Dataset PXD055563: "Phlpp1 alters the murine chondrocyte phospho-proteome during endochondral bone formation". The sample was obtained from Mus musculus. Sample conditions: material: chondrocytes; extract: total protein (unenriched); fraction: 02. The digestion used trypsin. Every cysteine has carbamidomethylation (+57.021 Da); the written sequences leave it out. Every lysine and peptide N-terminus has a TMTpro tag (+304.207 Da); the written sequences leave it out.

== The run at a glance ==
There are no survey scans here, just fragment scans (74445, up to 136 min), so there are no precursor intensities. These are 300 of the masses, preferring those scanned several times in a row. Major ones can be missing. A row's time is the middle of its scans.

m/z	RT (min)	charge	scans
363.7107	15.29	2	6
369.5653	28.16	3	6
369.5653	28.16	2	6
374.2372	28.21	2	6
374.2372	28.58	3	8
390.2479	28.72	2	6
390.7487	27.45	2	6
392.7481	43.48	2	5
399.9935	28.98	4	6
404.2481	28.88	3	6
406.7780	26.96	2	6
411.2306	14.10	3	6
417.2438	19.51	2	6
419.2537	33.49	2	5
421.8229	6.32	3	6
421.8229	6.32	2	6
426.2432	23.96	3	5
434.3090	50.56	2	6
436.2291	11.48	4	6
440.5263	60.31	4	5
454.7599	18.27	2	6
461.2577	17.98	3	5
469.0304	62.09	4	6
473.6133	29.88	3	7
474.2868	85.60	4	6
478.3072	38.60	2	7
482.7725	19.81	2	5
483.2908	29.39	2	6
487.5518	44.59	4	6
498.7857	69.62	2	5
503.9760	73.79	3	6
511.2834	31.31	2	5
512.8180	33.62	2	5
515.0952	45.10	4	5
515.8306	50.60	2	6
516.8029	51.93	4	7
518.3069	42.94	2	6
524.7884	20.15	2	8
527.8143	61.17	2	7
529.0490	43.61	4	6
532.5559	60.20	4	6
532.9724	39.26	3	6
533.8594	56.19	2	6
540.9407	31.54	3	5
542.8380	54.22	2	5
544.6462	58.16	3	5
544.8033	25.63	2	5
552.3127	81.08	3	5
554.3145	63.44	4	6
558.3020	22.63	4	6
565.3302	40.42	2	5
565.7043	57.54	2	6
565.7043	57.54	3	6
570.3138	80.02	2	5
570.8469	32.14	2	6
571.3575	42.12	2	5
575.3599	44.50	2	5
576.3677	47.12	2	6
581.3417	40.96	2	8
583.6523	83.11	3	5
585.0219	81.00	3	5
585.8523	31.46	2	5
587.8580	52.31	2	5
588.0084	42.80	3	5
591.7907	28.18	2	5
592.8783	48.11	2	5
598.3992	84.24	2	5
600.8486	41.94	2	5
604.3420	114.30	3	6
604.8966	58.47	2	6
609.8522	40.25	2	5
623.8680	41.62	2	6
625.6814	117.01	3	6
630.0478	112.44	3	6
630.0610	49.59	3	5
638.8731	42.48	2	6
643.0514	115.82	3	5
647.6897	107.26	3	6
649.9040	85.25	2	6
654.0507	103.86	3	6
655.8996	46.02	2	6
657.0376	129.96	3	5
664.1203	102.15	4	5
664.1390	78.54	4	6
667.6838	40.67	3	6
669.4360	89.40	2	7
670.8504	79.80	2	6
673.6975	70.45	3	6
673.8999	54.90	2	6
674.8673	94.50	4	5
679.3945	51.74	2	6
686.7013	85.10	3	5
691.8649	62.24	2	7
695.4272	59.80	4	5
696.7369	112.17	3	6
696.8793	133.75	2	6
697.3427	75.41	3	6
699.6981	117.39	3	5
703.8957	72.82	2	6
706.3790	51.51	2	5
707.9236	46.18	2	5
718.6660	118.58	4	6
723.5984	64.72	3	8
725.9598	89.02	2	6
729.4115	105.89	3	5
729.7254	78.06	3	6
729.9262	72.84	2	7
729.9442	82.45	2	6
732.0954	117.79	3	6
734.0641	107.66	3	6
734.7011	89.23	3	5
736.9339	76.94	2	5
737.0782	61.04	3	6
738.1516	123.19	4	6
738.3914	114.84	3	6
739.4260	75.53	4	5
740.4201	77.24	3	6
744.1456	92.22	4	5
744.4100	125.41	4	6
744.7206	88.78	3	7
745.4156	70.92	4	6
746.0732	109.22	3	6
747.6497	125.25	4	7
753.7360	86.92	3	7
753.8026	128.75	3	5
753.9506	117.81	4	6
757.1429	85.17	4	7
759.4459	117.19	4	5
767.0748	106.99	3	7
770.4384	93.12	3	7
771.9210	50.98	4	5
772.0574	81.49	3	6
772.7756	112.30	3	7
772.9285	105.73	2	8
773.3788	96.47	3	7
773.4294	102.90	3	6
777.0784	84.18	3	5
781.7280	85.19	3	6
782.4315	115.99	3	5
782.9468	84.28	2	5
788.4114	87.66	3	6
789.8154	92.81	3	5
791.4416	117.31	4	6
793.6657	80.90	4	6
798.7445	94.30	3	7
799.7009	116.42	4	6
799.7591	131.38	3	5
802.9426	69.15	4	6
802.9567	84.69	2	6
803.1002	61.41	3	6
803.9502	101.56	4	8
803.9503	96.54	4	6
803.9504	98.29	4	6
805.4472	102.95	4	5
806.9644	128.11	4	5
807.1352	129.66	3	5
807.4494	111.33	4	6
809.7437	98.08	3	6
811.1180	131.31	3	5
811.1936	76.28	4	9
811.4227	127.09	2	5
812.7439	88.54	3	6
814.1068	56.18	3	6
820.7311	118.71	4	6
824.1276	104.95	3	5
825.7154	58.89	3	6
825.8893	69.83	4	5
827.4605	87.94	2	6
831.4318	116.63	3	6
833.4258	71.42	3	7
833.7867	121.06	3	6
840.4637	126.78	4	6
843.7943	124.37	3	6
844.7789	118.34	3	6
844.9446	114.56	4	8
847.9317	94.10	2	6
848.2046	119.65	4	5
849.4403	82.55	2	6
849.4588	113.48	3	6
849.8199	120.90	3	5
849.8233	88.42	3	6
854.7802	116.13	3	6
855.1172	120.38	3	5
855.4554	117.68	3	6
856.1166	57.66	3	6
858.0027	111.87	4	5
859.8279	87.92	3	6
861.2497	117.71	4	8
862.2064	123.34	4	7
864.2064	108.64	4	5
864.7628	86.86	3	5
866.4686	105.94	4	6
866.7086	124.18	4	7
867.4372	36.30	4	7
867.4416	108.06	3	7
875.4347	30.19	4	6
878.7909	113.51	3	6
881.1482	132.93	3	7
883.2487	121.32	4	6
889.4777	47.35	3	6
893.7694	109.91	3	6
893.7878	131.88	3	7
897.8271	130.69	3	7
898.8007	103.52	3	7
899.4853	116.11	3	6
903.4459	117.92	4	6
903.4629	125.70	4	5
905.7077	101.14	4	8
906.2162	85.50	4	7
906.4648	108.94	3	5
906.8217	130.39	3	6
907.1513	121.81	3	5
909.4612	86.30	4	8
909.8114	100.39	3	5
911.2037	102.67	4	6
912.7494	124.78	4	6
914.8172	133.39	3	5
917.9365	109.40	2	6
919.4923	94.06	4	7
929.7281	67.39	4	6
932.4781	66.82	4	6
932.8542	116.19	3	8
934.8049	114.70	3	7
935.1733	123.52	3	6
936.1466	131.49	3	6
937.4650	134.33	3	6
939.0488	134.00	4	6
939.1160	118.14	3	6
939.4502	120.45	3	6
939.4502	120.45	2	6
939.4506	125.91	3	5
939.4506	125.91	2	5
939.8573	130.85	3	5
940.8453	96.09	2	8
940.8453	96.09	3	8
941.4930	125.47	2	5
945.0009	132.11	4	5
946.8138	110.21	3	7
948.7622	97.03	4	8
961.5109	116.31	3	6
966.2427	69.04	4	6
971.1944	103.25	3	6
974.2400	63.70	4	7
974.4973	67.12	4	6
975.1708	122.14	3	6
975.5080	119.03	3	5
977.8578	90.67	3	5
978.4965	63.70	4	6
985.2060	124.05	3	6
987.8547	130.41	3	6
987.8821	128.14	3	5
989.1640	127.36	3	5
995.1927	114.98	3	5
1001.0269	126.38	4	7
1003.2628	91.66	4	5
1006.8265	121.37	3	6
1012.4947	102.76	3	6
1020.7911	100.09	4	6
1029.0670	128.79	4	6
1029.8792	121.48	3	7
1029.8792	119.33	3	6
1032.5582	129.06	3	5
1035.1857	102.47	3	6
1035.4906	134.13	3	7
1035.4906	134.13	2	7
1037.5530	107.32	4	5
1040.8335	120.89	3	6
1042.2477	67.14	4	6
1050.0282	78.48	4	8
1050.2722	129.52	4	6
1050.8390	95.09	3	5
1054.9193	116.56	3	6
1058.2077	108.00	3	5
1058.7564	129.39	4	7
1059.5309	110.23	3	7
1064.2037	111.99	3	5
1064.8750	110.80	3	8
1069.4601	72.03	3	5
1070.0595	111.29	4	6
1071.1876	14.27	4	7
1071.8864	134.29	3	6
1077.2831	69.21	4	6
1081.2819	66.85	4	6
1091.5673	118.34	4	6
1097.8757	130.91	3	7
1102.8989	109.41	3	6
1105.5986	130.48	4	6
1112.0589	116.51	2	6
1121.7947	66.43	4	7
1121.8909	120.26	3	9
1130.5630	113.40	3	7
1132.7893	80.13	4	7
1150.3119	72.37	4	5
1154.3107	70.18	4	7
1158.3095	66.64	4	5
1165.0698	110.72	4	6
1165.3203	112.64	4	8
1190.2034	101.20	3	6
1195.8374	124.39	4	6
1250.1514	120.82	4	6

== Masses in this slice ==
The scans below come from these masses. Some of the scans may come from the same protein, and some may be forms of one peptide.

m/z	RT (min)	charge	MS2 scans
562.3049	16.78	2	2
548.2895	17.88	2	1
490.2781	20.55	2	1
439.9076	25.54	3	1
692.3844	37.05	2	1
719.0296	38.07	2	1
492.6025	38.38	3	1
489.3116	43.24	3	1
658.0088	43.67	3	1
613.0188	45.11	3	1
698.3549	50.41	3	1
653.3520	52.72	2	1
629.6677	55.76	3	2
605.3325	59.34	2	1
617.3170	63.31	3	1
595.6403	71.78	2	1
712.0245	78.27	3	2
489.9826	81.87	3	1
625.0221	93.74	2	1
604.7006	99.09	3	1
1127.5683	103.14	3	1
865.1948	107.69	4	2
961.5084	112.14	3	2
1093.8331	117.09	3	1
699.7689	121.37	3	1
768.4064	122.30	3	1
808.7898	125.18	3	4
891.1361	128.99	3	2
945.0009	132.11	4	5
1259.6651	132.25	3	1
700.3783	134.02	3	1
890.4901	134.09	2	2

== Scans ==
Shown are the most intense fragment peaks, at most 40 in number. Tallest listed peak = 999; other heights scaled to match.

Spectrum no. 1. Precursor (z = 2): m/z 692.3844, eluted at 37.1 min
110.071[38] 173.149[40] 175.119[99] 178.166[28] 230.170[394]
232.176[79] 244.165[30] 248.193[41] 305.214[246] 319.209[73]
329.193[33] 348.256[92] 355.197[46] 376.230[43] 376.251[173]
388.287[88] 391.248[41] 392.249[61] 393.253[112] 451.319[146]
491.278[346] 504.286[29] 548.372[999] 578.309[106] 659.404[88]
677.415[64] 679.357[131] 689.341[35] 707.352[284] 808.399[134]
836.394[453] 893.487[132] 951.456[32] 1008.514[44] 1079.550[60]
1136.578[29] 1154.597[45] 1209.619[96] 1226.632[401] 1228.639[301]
Matched peaks: 451.319 is y1, 548.372 is y2, 677.415 is y3, 893.487 is y5, 1008.514 is y6, 376.251 is b1, 491.278 is b2, 578.309 is b3, 707.352 is b4, 836.394 is b5, 659.404 is y3-18, 689.341 is b4-18, 348.256 is a1, 679.357 is a4, 808.399 is a5, 305.214 is intact tag
Peptide: ADSEEPK
Match confidence: 99%
From: Nuclear pore complex protein Nup153 (Nup153, E9Q3G8)

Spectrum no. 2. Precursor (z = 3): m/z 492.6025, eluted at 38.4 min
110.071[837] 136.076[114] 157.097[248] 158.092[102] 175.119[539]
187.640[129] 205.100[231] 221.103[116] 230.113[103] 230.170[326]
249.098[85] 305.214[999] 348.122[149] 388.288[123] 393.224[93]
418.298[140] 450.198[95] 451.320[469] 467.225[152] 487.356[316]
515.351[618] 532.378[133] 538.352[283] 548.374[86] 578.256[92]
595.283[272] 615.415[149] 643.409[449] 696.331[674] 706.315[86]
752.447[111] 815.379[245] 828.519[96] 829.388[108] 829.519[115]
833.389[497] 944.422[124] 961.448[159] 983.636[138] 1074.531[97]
Matched peaks: 175.119 is y1, 467.225 is y3, 595.283 is y4, 696.331 is y5, 833.389 is y6, 961.448 is y7, 1074.531 is y8, 515.351 is b2, 643.409 is b3, 158.092 is y1-17, 450.198 is y3-17, 578.256 is y4-17, 815.379 is y6-18, 944.422 is y7-17, 487.356 is a2, 615.415 is a3, 230.113 is internal TQ, 110.071 is H immonium, 136.076 is Y immonium, 305.214 is intact tag
Peptide: PLQHTQYER
Match confidence: 99%
From: Dolichyl-diphosphooligosaccharide--protein glycosyltransferase 48 kDa subunit (Ddost, O54734)

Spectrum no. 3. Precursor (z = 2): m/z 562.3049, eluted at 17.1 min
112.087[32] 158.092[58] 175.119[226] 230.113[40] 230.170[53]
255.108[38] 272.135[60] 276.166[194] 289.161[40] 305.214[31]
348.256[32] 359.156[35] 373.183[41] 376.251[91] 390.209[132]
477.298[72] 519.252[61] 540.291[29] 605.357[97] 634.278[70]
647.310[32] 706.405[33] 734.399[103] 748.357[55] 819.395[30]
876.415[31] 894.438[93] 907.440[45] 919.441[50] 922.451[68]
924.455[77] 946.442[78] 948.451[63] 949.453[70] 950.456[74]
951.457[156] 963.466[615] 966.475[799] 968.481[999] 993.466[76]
Matched peaks: 175.119 is y1, 289.161 is y2, 390.209 is y3, 519.252 is y4, 647.310 is y5, 748.357 is y6, 376.251 is b1, 477.298 is b2, 605.357 is b3, 734.399 is b4, 158.092 is y1-17, 272.135 is y2-17, 373.183 is y3-17, 348.256 is a1, 706.405 is a4, 359.156 is internal TQE, 112.087 is R-17 immonium, 305.214 is intact tag
Peptide: ATQETNR
Match confidence: 99%
From: N-lysine methyltransferase KMT5A (Kmt5a, Q2YDW7) (or a close relative)

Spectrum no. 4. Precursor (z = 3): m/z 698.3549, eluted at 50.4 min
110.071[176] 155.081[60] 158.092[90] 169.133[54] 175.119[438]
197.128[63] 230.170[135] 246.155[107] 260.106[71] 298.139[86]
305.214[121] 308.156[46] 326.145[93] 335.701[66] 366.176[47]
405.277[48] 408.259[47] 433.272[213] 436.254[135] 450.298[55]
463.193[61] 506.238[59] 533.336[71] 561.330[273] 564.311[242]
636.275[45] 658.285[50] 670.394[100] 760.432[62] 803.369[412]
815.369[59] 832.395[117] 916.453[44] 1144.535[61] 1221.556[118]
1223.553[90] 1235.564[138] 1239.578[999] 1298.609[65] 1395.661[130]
Matched peaks: 175.119 is y1, 246.155 is y2, 506.238 is y4, 803.369 is y7, 916.453 is y8, 1144.535 is y11, 1298.609 is y13, 1395.661 is y14, 433.272 is b1, 561.330 is b2, 158.092 is y1-17, 405.277 is a1, 533.336 is a2, 670.394 is a3, 155.081 is internal PG, 298.139 is internal PAE, 326.145 is internal PGGN, 366.176 is internal PGPGG, 110.071 is H immonium, 305.214 is intact tag
Peptide: QQHPGPGGNIPAEMEAR
Match confidence: 99%
From: AHNAK nucleoprotein 2 (Ahnak2, A0A7N9VR94)

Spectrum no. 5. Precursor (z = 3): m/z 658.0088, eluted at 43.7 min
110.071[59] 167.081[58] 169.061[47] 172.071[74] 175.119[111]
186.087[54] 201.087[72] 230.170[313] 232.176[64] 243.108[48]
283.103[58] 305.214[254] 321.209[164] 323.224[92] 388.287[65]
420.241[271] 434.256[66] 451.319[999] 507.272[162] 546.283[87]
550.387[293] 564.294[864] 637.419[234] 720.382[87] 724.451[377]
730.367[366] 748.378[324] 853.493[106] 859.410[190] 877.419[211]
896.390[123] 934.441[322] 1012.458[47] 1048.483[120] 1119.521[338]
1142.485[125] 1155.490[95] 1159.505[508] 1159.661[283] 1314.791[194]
Matched peaks: 451.319 is y1, 550.387 is y2, 637.419 is y3, 724.451 is y4, 853.493 is y5, 420.241 is b1, 507.272 is b2, 564.294 is b3, 748.378 is b5, 877.419 is b6, 934.441 is b7, 1048.483 is b8, 1119.521 is b9, 546.283 is b3-18, 730.367 is b5-18, 859.410 is b6-18, 720.382 is a5, 172.071 is internal GN, 186.087 is internal NA, 201.087 is internal AE, 243.108 is internal GNA, 305.214 is intact tag
Peptide: DSGPSEGNAESSVK
Match confidence: 99%
From: TBC1 domain family member 8B (Tbc1d8b, A3KGB4)

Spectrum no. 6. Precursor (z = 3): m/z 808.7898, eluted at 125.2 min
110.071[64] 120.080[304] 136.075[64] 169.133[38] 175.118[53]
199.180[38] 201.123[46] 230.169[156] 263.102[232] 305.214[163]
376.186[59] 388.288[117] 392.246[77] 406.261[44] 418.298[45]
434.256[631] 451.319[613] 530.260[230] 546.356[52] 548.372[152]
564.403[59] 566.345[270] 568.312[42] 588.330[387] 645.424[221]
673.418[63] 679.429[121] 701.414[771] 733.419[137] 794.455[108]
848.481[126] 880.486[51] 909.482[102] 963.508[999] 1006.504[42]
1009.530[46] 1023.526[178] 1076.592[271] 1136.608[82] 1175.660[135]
Matched peaks: 451.319 is y1, 566.345 is y2, 679.429 is y3, 794.455 is y4, 909.482 is y5, 1023.526 is y6, 1136.608 is y7, 434.256 is b1, 588.330 is b3, 701.414 is b4, 848.481 is b5, 963.508 is b6, 1076.592 is b7, 1175.660 is b8, 1006.504 is y6-17, 406.261 is a1, 673.418 is a4, 263.102 is internal FD, 376.186 is internal LFD, 530.260 is internal PGLFD, 120.080 is F immonium, 305.214 is intact tag
Peptide: EPGLFDLVIINDDLDK
Match confidence: 99%
From: Guanylate kinase (Guk1, Q64520)

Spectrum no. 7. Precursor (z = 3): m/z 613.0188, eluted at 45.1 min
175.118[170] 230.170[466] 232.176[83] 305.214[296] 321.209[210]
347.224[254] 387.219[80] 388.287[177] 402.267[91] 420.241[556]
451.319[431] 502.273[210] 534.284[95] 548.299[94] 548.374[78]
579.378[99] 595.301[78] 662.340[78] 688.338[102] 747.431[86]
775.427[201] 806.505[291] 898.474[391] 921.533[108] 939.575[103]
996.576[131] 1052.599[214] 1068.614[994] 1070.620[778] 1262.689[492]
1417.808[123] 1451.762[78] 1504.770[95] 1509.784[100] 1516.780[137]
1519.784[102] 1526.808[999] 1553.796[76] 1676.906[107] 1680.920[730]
Matched peaks: 175.118 is y1, 502.273 is y6, 688.338 is y8, 898.474 is y10, 1417.808 is y12, 420.241 is b1, 939.575 is b3, 305.214 is intact tag
Peptide: DSKPLGEAGAAGR
Match confidence: 90%
From: Induced myeloid leukemia cell differentiation protein Mcl-1 homolog (Mcl1, P97287)

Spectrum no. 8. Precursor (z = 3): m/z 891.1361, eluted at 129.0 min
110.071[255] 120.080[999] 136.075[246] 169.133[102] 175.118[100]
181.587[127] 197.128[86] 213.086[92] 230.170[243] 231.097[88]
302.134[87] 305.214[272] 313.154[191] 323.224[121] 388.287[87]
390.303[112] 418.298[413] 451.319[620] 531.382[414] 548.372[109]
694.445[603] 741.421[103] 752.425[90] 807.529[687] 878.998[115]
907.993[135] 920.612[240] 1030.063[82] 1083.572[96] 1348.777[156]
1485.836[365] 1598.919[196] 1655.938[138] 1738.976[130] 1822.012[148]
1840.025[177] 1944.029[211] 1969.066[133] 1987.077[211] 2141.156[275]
Matched peaks: nothing assigned
Peptide: no reliable match

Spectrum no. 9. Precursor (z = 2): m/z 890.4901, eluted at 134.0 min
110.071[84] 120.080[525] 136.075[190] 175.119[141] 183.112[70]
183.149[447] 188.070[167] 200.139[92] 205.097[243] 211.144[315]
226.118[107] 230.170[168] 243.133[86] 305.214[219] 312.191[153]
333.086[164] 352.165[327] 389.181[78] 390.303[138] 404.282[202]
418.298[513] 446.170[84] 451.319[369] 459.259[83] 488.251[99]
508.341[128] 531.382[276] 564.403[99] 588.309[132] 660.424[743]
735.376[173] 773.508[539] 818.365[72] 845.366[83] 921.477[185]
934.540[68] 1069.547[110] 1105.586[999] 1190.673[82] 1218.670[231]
Matched peaks: 205.097 is y1, 352.165 is y2, 418.298 is b1, 531.382 is b2, 660.424 is b3, 773.508 is b4, 1105.586 is b7, 1218.670 is b8, 390.303 is a1, 1190.673 is a8, 183.149 is internal LP-28, 211.144 is internal LP, 243.133 is internal LE, 333.086 is internal CGD, 446.170 is internal LCGD, 120.080 is F immonium, 305.214 is intact tag
Peptide: ILELCGDLPIFW
Match confidence: 99%
From: Leukocyte cell-derived chemotaxin 1 (Cnmd, G5E8Z6)

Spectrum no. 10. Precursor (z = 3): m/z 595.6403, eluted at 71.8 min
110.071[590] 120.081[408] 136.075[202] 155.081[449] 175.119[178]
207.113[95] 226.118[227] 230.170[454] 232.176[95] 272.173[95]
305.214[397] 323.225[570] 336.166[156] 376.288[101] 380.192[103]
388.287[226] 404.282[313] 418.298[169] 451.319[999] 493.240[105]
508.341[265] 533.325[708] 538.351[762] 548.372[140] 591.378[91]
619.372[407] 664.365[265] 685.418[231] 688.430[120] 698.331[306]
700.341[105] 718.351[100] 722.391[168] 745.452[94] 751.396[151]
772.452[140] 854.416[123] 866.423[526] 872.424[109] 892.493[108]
Matched peaks: 451.319 is y1, 538.351 is y2, 685.418 is y3, 772.452 is y4, 404.282 is b1, 533.325 is b2, 664.365 is b3, 751.396 is b4, 866.423 is b5, 376.288 is a1, 120.081 is F immonium, 305.214 is intact tag
Peptide: VEMSDM(ox)SFSK
Match confidence: 99%
From: Beta-2-microglobulin (B2m, P01887)

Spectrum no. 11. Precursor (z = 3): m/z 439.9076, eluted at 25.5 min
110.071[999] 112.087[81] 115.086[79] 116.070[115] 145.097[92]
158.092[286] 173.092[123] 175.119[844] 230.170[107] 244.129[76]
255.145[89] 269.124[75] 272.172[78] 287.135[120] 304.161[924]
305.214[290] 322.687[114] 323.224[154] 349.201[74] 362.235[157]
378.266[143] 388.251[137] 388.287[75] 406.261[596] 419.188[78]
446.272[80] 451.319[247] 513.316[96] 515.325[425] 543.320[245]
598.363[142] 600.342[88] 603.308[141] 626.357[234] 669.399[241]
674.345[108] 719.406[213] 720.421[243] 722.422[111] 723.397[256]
Matched peaks: 175.119 is y1, 304.161 is y2, 419.188 is y3, 603.308 is y5, 674.345 is y6, 406.261 is b1, 543.320 is b2, 322.687 is b3^2, 158.092 is y1-17, 287.135 is y2-17, 626.357 is b3-18, 349.201 is b4-18^2, 378.266 is a1, 515.325 is a2, 145.097 is internal TA-28, 173.092 is internal TA, 244.129 is internal TAA, 110.071 is H immonium, 112.087 is R-17 immonium, 305.214 is intact tag
Peptide: THTAAIDER
Match confidence: 99%
From: Serine/threonine-protein kinase Nek9 (Nek9, Q8K1R7)

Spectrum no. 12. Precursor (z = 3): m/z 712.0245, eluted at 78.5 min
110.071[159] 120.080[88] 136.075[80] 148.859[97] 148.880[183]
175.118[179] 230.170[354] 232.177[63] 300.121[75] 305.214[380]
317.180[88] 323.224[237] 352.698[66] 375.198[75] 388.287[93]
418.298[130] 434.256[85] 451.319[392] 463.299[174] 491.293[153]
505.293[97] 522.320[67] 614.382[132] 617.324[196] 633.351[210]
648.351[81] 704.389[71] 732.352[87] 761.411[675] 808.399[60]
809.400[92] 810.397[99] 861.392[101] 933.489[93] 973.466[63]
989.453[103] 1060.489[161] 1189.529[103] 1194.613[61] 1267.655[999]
Matched peaks: 175.118 is y1, 375.198 is y3, 617.324 is y5, 732.352 is y6, 861.392 is y7, 989.453 is y8, 1060.489 is y9, 1189.529 is y10, 434.256 is b1, 505.293 is b2, 633.351 is b3, 704.389 is b4, 761.411 is b5, 305.214 is intact tag
Peptide: EAQAGLAEAQEDLEAER
Match confidence: 99%
From: Myosin-14 (Myh14, Q6URW6)

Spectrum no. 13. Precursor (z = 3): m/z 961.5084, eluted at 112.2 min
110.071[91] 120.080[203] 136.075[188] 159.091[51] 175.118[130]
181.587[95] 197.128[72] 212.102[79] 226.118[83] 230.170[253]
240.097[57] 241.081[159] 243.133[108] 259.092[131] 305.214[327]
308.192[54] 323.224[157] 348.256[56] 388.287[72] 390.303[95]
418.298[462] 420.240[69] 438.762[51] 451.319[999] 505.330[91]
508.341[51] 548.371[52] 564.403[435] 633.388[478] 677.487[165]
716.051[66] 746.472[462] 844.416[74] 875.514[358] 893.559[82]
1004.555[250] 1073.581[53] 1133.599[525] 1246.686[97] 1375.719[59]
Matched peaks: 451.319 is y1, 564.403 is y2, 677.487 is y3, 893.559 is y5, 418.298 is b1, 505.330 is b2, 633.388 is b3, 746.472 is b4, 875.514 is b5, 1004.555 is b6, 1133.599 is b7, 1246.686 is b8, 1375.719 is b9, 390.303 is a1, 241.081 is internal EE-18, 243.133 is internal LE, 259.092 is internal EE, 305.214 is intact tag
Peptide: LSQLEEELEEEQNNSELLK
Match confidence: 99%
From: Myosin-14 (Myh14, Q6URW6)

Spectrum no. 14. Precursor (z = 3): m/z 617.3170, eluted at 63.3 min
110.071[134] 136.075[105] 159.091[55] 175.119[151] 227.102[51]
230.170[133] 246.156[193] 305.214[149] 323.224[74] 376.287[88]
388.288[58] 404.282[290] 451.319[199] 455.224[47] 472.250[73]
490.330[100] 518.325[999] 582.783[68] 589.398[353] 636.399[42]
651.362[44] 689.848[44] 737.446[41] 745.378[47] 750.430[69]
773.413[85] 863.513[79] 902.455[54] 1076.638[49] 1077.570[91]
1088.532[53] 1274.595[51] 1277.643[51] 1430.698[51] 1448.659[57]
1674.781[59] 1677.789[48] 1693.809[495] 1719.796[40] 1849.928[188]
Matched peaks: 175.119 is y1, 246.156 is y2, 472.250 is y4, 773.413 is y7, 902.455 is y8, 1088.532 is y9, 1274.595 is y11, 1430.698 is y12, 582.783 is b7^2, 1277.643 is b8, 689.848 is b9^2, 455.224 is y4-17, 745.378 is b4-17, 1849.928 is parent, 159.091 is W immonium, 305.214 is intact tag
Peptide: DRGEWESLTPEAR
Match confidence: 99%
From: Ubiquitin conjugation factor E4 A (Ube4a, E9Q735)

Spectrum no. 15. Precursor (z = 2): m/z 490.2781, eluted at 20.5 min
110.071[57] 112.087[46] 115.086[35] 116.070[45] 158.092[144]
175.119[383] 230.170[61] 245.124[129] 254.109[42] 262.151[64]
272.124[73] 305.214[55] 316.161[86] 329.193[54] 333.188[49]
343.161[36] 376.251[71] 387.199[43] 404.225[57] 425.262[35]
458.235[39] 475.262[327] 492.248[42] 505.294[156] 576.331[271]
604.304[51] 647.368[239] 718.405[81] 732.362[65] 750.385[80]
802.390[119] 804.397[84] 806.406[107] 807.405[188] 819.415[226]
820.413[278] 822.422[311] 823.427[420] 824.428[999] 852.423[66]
Matched peaks: 175.119 is y1, 262.151 is y2, 333.188 is y3, 404.225 is y4, 475.262 is y5, 604.304 is y6, 376.251 is b1, 505.294 is b2, 576.331 is b3, 647.368 is b4, 718.405 is b5, 158.092 is y1-17, 245.124 is y2-17, 316.161 is y3-17, 387.199 is y4-17, 458.235 is y5-17, 272.124 is internal EAA, 343.161 is internal EAAA, 112.087 is R-17 immonium, 305.214 is intact tag
Peptide: AEAAASR
Match confidence: 99%
From: RRP15-like protein (Rrp15, Q9CYX7)

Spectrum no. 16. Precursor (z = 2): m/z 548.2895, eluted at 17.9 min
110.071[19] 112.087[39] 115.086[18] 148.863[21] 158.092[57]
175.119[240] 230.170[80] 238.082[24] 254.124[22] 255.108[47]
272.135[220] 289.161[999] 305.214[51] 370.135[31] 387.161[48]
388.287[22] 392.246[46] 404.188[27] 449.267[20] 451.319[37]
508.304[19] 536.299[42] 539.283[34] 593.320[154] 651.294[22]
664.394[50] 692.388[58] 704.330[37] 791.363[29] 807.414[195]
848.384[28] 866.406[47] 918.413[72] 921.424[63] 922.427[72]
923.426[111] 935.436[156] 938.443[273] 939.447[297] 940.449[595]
Matched peaks: 175.119 is y1, 289.161 is y2, 404.188 is y3, 704.330 is y7, 392.246 is b1, 449.267 is b2, 536.299 is b3, 593.320 is b4, 692.388 is b5, 807.414 is b6, 158.092 is y1-17, 272.135 is y2-17, 387.161 is y3-17, 508.304 is a3, 664.394 is a5, 539.283 is parent-18^2, 112.087 is R-17 immonium, 305.214 is intact tag
Peptide: SGSGVN(deam)NR
Match confidence: 99%
From: Golgi SNAP receptor complex member 1 (Gosr1, O88630)

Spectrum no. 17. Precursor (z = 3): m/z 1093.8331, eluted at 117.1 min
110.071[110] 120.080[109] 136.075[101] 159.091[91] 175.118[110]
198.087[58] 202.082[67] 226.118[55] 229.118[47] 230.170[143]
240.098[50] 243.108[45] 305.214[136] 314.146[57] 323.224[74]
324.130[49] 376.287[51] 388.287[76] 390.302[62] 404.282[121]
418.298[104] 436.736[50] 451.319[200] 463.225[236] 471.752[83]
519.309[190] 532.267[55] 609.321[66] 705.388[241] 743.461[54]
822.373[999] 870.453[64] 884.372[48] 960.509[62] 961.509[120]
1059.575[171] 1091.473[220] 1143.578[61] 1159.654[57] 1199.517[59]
Matched peaks: nothing assigned
Peptide: unidentified

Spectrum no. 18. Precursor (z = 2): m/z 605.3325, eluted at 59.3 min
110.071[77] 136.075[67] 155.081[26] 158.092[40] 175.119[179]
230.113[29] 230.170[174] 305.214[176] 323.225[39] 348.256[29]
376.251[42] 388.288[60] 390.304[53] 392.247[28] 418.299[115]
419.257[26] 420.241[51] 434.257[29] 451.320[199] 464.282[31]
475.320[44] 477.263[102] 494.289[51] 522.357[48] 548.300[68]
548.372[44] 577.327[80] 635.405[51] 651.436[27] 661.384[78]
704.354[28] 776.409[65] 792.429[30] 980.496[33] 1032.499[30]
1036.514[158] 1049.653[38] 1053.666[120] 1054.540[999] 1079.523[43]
Matched peaks: 175.119 is y1, 776.409 is y7, 434.257 is b1, 548.300 is b2, 661.384 is b3, 792.429 is b4, 158.092 is y1-17, 305.214 is intact tag
Peptide: ENLMGSVR
Match confidence: 90%
From: Golgi SNAP receptor complex member 1 (Gosr1, O88630)

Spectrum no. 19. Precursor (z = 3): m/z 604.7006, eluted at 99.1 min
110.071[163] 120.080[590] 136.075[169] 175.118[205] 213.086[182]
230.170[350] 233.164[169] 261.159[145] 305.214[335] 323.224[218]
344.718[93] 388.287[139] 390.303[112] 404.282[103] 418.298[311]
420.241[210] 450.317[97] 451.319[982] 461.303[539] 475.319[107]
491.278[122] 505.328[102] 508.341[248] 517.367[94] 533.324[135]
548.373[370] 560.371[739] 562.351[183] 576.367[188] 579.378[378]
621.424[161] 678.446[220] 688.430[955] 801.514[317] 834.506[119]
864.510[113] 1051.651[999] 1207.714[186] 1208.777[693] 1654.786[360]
Matched peaks: 451.319 is y1, 579.378 is y2, 678.446 is y3, 864.510 is y5, 461.303 is b2, 560.371 is b3, 688.430 is b4, 801.514 is b5, 562.351 is y2-17, 233.164 is internal LF-28, 261.159 is internal LF, 120.080 is F immonium, 305.214 is intact tag
Peptide: GVVQLFN(deam)AVQK
Match confidence: 98%
From: RRP15-like protein (Rrp15, Q9CYX7)

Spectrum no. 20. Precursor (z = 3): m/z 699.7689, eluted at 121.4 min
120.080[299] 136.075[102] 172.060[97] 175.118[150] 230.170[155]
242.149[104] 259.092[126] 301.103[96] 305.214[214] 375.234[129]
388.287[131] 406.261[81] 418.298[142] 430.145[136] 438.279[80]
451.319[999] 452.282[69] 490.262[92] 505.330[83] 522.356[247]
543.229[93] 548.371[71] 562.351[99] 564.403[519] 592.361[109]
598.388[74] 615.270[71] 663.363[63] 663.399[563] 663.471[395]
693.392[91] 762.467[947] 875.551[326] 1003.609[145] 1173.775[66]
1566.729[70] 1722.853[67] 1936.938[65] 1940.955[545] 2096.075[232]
Matched peaks: 451.319 is y1, 564.403 is y2, 663.471 is y3, 406.261 is b1, 505.330 is b2, 592.361 is b3, 663.399 is b4, 762.467 is b5, 875.551 is b6, 1003.609 is b7, 242.149 is internal LQ, 120.080 is F immonium, 305.214 is intact tag
Peptide: TVSAVLQFGNIVLK
Match confidence: 99%
From: Myosin-14 (Myh14, Q6URW6)

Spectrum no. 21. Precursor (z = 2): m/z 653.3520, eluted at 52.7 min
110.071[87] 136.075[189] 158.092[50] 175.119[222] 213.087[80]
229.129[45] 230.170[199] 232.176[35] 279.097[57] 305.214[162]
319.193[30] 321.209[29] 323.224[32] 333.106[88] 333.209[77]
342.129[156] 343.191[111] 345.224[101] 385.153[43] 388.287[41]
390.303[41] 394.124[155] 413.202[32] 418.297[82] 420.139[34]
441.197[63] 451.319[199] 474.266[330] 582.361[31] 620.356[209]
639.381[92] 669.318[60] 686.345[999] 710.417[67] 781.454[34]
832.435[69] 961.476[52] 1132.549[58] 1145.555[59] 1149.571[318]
Matched peaks: 175.119 is y1, 345.224 is y3, 474.266 is y4, 686.345 is y6, 418.297 is b1, 620.356 is b3, 832.435 is b5, 961.476 is b6, 158.092 is y1-17, 229.129 is y2-17, 669.318 is y6-17, 390.303 is a1, 213.087 is internal DP, 342.129 is internal PDE, 441.197 is internal PDEV, 305.214 is intact tag
Peptide: LSDPDEVAR
Match confidence: 99%
From: Protein C-ets-1 (Ets1, P27577)

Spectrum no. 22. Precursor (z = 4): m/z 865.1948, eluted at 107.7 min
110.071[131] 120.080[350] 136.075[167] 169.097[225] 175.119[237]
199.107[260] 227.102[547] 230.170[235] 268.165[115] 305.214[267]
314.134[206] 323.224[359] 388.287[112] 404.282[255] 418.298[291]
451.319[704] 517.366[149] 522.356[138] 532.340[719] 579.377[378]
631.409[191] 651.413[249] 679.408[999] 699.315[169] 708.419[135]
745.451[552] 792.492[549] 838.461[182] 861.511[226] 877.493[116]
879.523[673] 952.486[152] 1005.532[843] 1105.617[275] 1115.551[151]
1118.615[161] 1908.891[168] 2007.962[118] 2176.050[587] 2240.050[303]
Matched peaks: nothing assigned
Peptide: no confident match

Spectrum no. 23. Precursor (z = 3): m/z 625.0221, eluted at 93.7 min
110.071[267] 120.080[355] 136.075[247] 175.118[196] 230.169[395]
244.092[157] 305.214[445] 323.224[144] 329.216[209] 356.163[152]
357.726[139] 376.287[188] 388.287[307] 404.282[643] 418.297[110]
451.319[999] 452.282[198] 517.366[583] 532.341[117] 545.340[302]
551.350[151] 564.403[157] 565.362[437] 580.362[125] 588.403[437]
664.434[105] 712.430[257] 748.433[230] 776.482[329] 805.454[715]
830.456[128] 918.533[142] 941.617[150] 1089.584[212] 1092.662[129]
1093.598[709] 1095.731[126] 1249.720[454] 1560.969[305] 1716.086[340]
Matched peaks: 451.319 is y1, 565.362 is y2, 712.430 is y3, 404.282 is b1, 517.366 is b2, 588.403 is b3, 748.433 is b4, 805.454 is b5, 918.533 is b6, 376.287 is a1, 244.092 is internal NE, 120.080 is F immonium, 305.214 is intact tag
Peptide: VLACGLNEFNK
Match confidence: 99%
From: Serine/threonine-protein kinase Nek9 (Nek9, Q8K1R7)

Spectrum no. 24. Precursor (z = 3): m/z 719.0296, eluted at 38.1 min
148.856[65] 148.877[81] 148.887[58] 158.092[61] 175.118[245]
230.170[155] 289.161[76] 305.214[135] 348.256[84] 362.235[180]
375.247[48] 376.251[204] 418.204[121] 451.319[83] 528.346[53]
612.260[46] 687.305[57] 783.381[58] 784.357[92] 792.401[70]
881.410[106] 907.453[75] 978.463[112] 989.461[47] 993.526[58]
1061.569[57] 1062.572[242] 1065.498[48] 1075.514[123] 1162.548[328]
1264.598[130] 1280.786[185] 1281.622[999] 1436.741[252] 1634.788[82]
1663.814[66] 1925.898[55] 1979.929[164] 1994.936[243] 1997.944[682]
Matched peaks: 175.118 is y1, 792.401 is y8, 1065.498 is y11, 1162.548 is y12, 1634.788 is y17, 993.526 is b7, 783.381 is b13^2, 158.092 is y1-17, 305.214 is intact tag
Peptide: SEGTSARPGSEAMVASSAR
Match confidence: 90%
From: AHNAK nucleoprotein 2 (Ahnak2, A0A7N9VR94)

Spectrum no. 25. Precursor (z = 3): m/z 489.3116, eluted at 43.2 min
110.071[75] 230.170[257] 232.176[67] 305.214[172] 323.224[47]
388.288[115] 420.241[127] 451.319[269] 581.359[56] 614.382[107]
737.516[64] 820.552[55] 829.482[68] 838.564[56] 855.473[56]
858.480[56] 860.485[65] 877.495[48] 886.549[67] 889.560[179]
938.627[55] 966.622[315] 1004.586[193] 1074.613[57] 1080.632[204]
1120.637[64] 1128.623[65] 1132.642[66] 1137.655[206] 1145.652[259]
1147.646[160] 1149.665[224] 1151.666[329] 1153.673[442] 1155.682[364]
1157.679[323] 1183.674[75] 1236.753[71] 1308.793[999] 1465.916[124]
Matched peaks: nothing assigned
Peptide: no reliable match

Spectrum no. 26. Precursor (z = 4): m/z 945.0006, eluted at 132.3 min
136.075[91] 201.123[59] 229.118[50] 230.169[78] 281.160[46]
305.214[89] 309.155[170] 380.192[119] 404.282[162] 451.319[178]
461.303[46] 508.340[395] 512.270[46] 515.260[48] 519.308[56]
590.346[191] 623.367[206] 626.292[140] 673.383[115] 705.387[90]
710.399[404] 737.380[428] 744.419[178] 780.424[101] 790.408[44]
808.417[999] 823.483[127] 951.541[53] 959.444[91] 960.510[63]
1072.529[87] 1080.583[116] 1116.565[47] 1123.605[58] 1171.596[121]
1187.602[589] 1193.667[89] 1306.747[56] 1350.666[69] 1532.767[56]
Matched peaks: 451.319 is y1, 508.340 is y2, 623.367 is y3, 710.399 is y4, 823.483 is y5, 951.541 is y6, 1080.583 is y7, 1193.667 is y8, 1306.747 is y9, 404.282 is b1, 461.303 is b2, 590.346 is b3, 737.380 is b4, 808.417 is b5, 1116.565 is b8, 1187.602 is b9, 1350.666 is b10, 673.383 is b4-64, 744.419 is b5-64, 790.408 is b5-18, 1123.605 is b9-64, 1532.767 is b12-18, 780.424 is a5, 201.123 is internal TV, 229.118 is internal DL, 309.155 is internal PPN, 380.192 is internal APPN, 136.075 is Y immonium, 305.214 is intact tag
Peptide: VGEM(ox)APPNAYTVTDLVEYSIIIEQLSN(deam)GK
Match confidence: 99%
From: Dolichyl-diphosphooligosaccharide--protein glycosyltransferase 48 kDa subunit (Ddost, O54734)

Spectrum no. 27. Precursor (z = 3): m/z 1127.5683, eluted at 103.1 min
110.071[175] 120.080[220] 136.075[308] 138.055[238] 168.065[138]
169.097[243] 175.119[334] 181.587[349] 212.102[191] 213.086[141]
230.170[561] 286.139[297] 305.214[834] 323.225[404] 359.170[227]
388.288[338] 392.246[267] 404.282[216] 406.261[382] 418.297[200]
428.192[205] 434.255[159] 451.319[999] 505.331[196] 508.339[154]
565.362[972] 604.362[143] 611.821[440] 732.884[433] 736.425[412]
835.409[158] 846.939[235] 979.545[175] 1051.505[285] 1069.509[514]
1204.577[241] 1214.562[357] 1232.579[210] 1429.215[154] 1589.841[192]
Matched peaks: 451.319 is y1, 508.339 is y2, 565.362 is y3, 736.425 is y6, 979.545 is y9, 434.255 is b1, 835.409 is b5, 1069.509 is b7, 1232.579 is b8, 1051.505 is b7-18, 1214.562 is b8-18, 406.261 is a1, 1204.577 is a8, 169.097 is internal PA, 212.102 is internal PN, 286.139 is internal N(deam)GL, 359.170 is internal PNF, 120.080 is F immonium, 136.075 is Y immonium, 305.214 is intact tag
Peptide: EQESGFSYPNFSIPAAN(deam)GLSSGVGGGGGK
Match confidence: 70%
Other contenders: EQESGFSYPN(deam)FSIPAANGLSSGVGGGGGK - 20%
From: Nuclear pore complex protein Nup153 (Nup153, E9Q3G8)

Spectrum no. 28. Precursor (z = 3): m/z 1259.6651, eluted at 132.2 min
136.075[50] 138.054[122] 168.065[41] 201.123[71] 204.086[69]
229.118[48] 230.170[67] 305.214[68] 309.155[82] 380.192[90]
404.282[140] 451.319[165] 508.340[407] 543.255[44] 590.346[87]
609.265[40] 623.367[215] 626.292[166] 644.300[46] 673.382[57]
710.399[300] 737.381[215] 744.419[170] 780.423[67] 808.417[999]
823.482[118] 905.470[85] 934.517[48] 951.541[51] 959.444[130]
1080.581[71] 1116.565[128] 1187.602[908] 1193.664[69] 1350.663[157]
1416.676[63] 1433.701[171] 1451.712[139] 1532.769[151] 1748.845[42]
Same neutral mass as scan 26, in a different charge state and at about the same time. The peaks in common include that scan's y1, y2, y3, y4, y5, y6, y7 and y8.
Matched peaks: 451.319 is y1, 508.340 is y2, 623.367 is y3, 710.399 is y4, 823.482 is y5, 951.541 is y6, 1080.581 is y7, 1193.664 is y8, 404.282 is b1, 590.346 is b3, 737.381 is b4, 808.417 is b5, 905.470 is b6, 1116.565 is b8, 1187.602 is b9, 1350.663 is b10, 1451.712 is b11, 934.517 is y6-17, 673.382 is b4-64, 744.419 is b5-64, 1433.701 is b11-18, 1532.769 is b12-18, 1748.845 is b14-18, 780.423 is a5, 201.123 is internal TV, 229.118 is internal DL, 309.155 is internal PPN, 380.192 is internal APPN, 543.255 is internal PPNAY, 644.300 is internal PPNAYT, 136.075 is Y immonium, 305.214 is intact tag
Peptide: VGEM(ox)APPNAYTVTDLVEYSIIIEQLSN(deam)GK
Match confidence: 99%
From: Dolichyl-diphosphooligosaccharide--protein glycosyltransferase 48 kDa subunit (Ddost, O54734)

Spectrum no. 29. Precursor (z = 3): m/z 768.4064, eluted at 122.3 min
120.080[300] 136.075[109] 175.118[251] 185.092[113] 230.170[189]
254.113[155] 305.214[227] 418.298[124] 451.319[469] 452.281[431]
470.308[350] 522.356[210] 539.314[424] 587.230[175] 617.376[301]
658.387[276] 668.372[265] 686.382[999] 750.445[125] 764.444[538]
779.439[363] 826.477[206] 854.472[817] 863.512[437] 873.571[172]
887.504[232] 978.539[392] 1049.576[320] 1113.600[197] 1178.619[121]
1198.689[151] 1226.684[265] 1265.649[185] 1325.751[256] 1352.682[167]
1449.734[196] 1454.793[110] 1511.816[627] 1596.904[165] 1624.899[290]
Matched peaks: 175.118 is y1, 470.308 is y4, 617.376 is y5, 764.444 is y6, 863.512 is y7, 978.539 is y8, 1049.576 is y9, 1178.619 is y10, 1265.649 is y11, 1352.682 is y12, 1449.734 is y13, 452.281 is b1, 539.314 is b2, 686.382 is b3, 854.472 is b5, 668.372 is b3-18, 658.387 is a3, 826.477 is a5, 185.092 is internal PS, 587.230 is internal PSSEAD, 120.080 is F immonium, 305.214 is intact tag
Peptide: FSFPAPSSEADVFFPVVR
Match confidence: 99%
From: AHNAK nucleoprotein 2 (Ahnak2, A0A7N9VR94)

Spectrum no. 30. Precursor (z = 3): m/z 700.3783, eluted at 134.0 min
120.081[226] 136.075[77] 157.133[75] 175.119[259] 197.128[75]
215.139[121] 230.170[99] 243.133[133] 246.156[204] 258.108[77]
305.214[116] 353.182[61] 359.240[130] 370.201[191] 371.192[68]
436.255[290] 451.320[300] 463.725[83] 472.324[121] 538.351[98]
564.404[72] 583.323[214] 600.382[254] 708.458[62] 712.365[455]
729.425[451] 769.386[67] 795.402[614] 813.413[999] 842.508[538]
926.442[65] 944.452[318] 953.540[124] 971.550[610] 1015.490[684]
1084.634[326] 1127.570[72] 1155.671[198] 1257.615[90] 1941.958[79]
Matched peaks: 175.119 is y1, 246.156 is y2, 359.240 is y3, 472.324 is y4, 600.382 is y5, 729.425 is y6, 842.508 is y7, 971.550 is y8, 1084.634 is y9, 1155.671 is y10, 436.255 is b1, 583.323 is b2, 712.365 is b3, 813.413 is b4, 944.452 is b5, 1015.490 is b6, 1257.615 is b8, 953.540 is y8-18, 795.402 is b4-18, 926.442 is b5-18, 215.139 is internal IE-28, 243.133 is internal IE, 258.108 is internal EQ, 353.182 is internal IEQ-18, 371.192 is internal IEQ, 120.081 is F immonium, 305.214 is intact tag
Peptide: MFETMAIEIEQLLAR
Match confidence: 99%
From: Golgi SNAP receptor complex member 1 (Gosr1, O88630)

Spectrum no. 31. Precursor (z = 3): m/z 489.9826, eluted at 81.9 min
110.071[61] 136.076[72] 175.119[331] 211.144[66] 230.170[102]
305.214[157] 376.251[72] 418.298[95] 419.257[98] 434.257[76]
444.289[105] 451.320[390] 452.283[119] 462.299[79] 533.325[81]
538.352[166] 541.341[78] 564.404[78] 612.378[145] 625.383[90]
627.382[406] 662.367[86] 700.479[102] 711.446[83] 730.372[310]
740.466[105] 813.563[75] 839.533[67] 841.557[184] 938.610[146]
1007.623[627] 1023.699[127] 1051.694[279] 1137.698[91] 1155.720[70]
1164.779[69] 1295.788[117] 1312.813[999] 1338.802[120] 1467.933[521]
Matched peaks: 175.119 is y1, 627.382 is y5, 740.466 is y6, 839.533 is y7, 1007.623 is y9, 841.557 is b5, 938.610 is b6, 1051.694 is b7, 1164.779 is b8, 541.341 is b2-17, 612.378 is b3-17, 711.446 is b4-17, 813.563 is a5, 1023.699 is a7, 1467.933 is parent, 305.214 is intact tag
Peptide: RPAVLPLLER
Match confidence: 99%
From: Induced myeloid leukemia cell differentiation protein Mcl-1 homolog (Mcl1, P97287)

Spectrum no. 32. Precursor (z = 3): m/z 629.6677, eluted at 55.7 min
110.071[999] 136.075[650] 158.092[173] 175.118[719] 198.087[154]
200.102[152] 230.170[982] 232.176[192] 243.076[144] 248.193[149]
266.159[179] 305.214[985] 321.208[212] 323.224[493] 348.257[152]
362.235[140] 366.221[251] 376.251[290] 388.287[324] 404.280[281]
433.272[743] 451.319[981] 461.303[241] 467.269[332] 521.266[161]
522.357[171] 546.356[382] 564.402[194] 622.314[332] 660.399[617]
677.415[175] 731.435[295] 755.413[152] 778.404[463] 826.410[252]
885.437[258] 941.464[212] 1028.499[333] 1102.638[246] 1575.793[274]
Matched peaks: 175.118 is y1, 521.266 is y5, 622.314 is y6, 778.404 is y8, 941.464 is y9, 1028.499 is y10, 433.272 is b1, 546.356 is b2, 660.399 is b3, 731.435 is b4, 158.092 is y1-17, 136.075 is Y immonium, 305.214 is intact tag
Peptide: QLNAQSYGVTSSTAR
Match confidence: 99%
From: Nuclear pore complex protein Nup153 (Nup153, E9Q3G8)

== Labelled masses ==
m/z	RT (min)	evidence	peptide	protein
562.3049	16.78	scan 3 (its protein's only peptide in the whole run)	ATQETNR	Kmt5a (or a close relative) (rests on one peptide)
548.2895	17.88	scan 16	SGSGVN(deam)NR	Gosr1
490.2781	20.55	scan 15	AEAAASR	Rrp15
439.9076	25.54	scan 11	THTAAIDER	Nek9
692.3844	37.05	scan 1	ADSEEPK	Nup153
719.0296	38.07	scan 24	SEGTSARPGSEAMVASSAR	Ahnak2
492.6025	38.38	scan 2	PLQHTQYER	Ddost
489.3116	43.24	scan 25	unlabelled	-
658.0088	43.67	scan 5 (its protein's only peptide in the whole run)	DSGPSEGNAESSVK	Tbc1d8b (rests on one peptide)
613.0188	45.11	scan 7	DSKPLGEAGAAGR	Mcl1
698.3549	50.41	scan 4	QQHPGPGGNIPAEMEAR	Ahnak2
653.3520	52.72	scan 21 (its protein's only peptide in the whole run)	LSDPDEVAR	Ets1 (rests on one peptide)
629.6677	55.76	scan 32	QLNAQSYGVTSSTAR	Nup153
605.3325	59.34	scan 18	ENLMGSVR	Gosr1
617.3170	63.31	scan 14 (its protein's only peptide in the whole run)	DRGEWESLTPEAR	Ube4a (rests on one peptide)
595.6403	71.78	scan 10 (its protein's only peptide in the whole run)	VEMSDM(ox)SFSK	B2m (rests on one peptide)
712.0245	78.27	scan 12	EAQAGLAEAQEDLEAER	Myh14
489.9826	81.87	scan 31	RPAVLPLLER	Mcl1
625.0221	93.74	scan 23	VLACGLNEFNK	Nek9
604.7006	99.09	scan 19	GVVQLFN(deam)AVQK	Rrp15
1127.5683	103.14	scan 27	EQESGFSYPNFSIPAAN(deam)GLSSGVGGGGGK (uncertain)	Nup153
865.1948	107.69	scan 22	unlabelled	-
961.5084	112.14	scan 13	LSQLEEELEEEQNNSELLK	Myh14
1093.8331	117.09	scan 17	unlabelled	-
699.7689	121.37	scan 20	TVSAVLQFGNIVLK	Myh14
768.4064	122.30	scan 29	FSFPAPSSEADVFFPVVR	Ahnak2
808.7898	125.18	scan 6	EPGLFDLVIINDDLDK	Guk1
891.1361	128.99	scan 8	unlabelled	-
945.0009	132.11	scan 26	VGEM(ox)APPNAYTVTDLVEYSIIIEQLSN(deam)GK	Ddost
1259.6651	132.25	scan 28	VGEM(ox)APPNAYTVTDLVEYSIIIEQLSN(deam)GK	Ddost
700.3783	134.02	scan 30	MFETMAIEIEQLLAR	Gosr1
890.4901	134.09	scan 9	ILELCGDLPIFW	Cnmd

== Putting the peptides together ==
- Scans 1, 27 and 32: 3 peptides of Nuclear pore complex protein Nup153 (Nup153, E9Q3G8). These scans cover residues 296-310, 419-447 and 1111-1117 of its 1462 residues.
- Scans 2, 26 and 28: 2 peptides of Dolichyl-diphosphooligosaccharide--protein glycosyltransferase 48 kDa subunit (Ddost, O54734). These scans cover residues 301-329 and 397-405 of its 441 residues.
- Scans 4, 24 and 29: 3 peptides of AHNAK nucleoprotein 2 (Ahnak2, A0A7N9VR94). These scans cover residues 3058-3074, 3125-3142 and 3460-3478 of its 3501 residues.
- Scans 7 and 31: 2 peptides of Induced myeloid leukemia cell differentiation protein Mcl-1 homolog (Mcl1, P97287). These scans cover residues 118-127 and 176-188 of its 331 residues.
- Scans 11 and 23: 2 peptides of Serine/threonine-protein kinase Nek9 (Nek9, Q8K1R7). These scans cover residues 553-563 and 607-615 of its 984 residues.
- Scans 12, 13 and 20: 3 peptides of Myosin-14 (Myh14, Q6URW6). These scans cover residues 372-385, 1136-1152 and 1759-1777 of its 2000 residues.
- Scans 15 and 19: 2 peptides of RRP15-like protein (Rrp15, Q9CYX7). These scans cover residues 169-179 and 275-281 of its 281 residues.
- Scans 16, 18 and 30: 3 peptides of Golgi SNAP receptor complex member 1 (Gosr1, O88630). These scans cover residues 66-80, 136-143 and 151-158 of its 250 residues.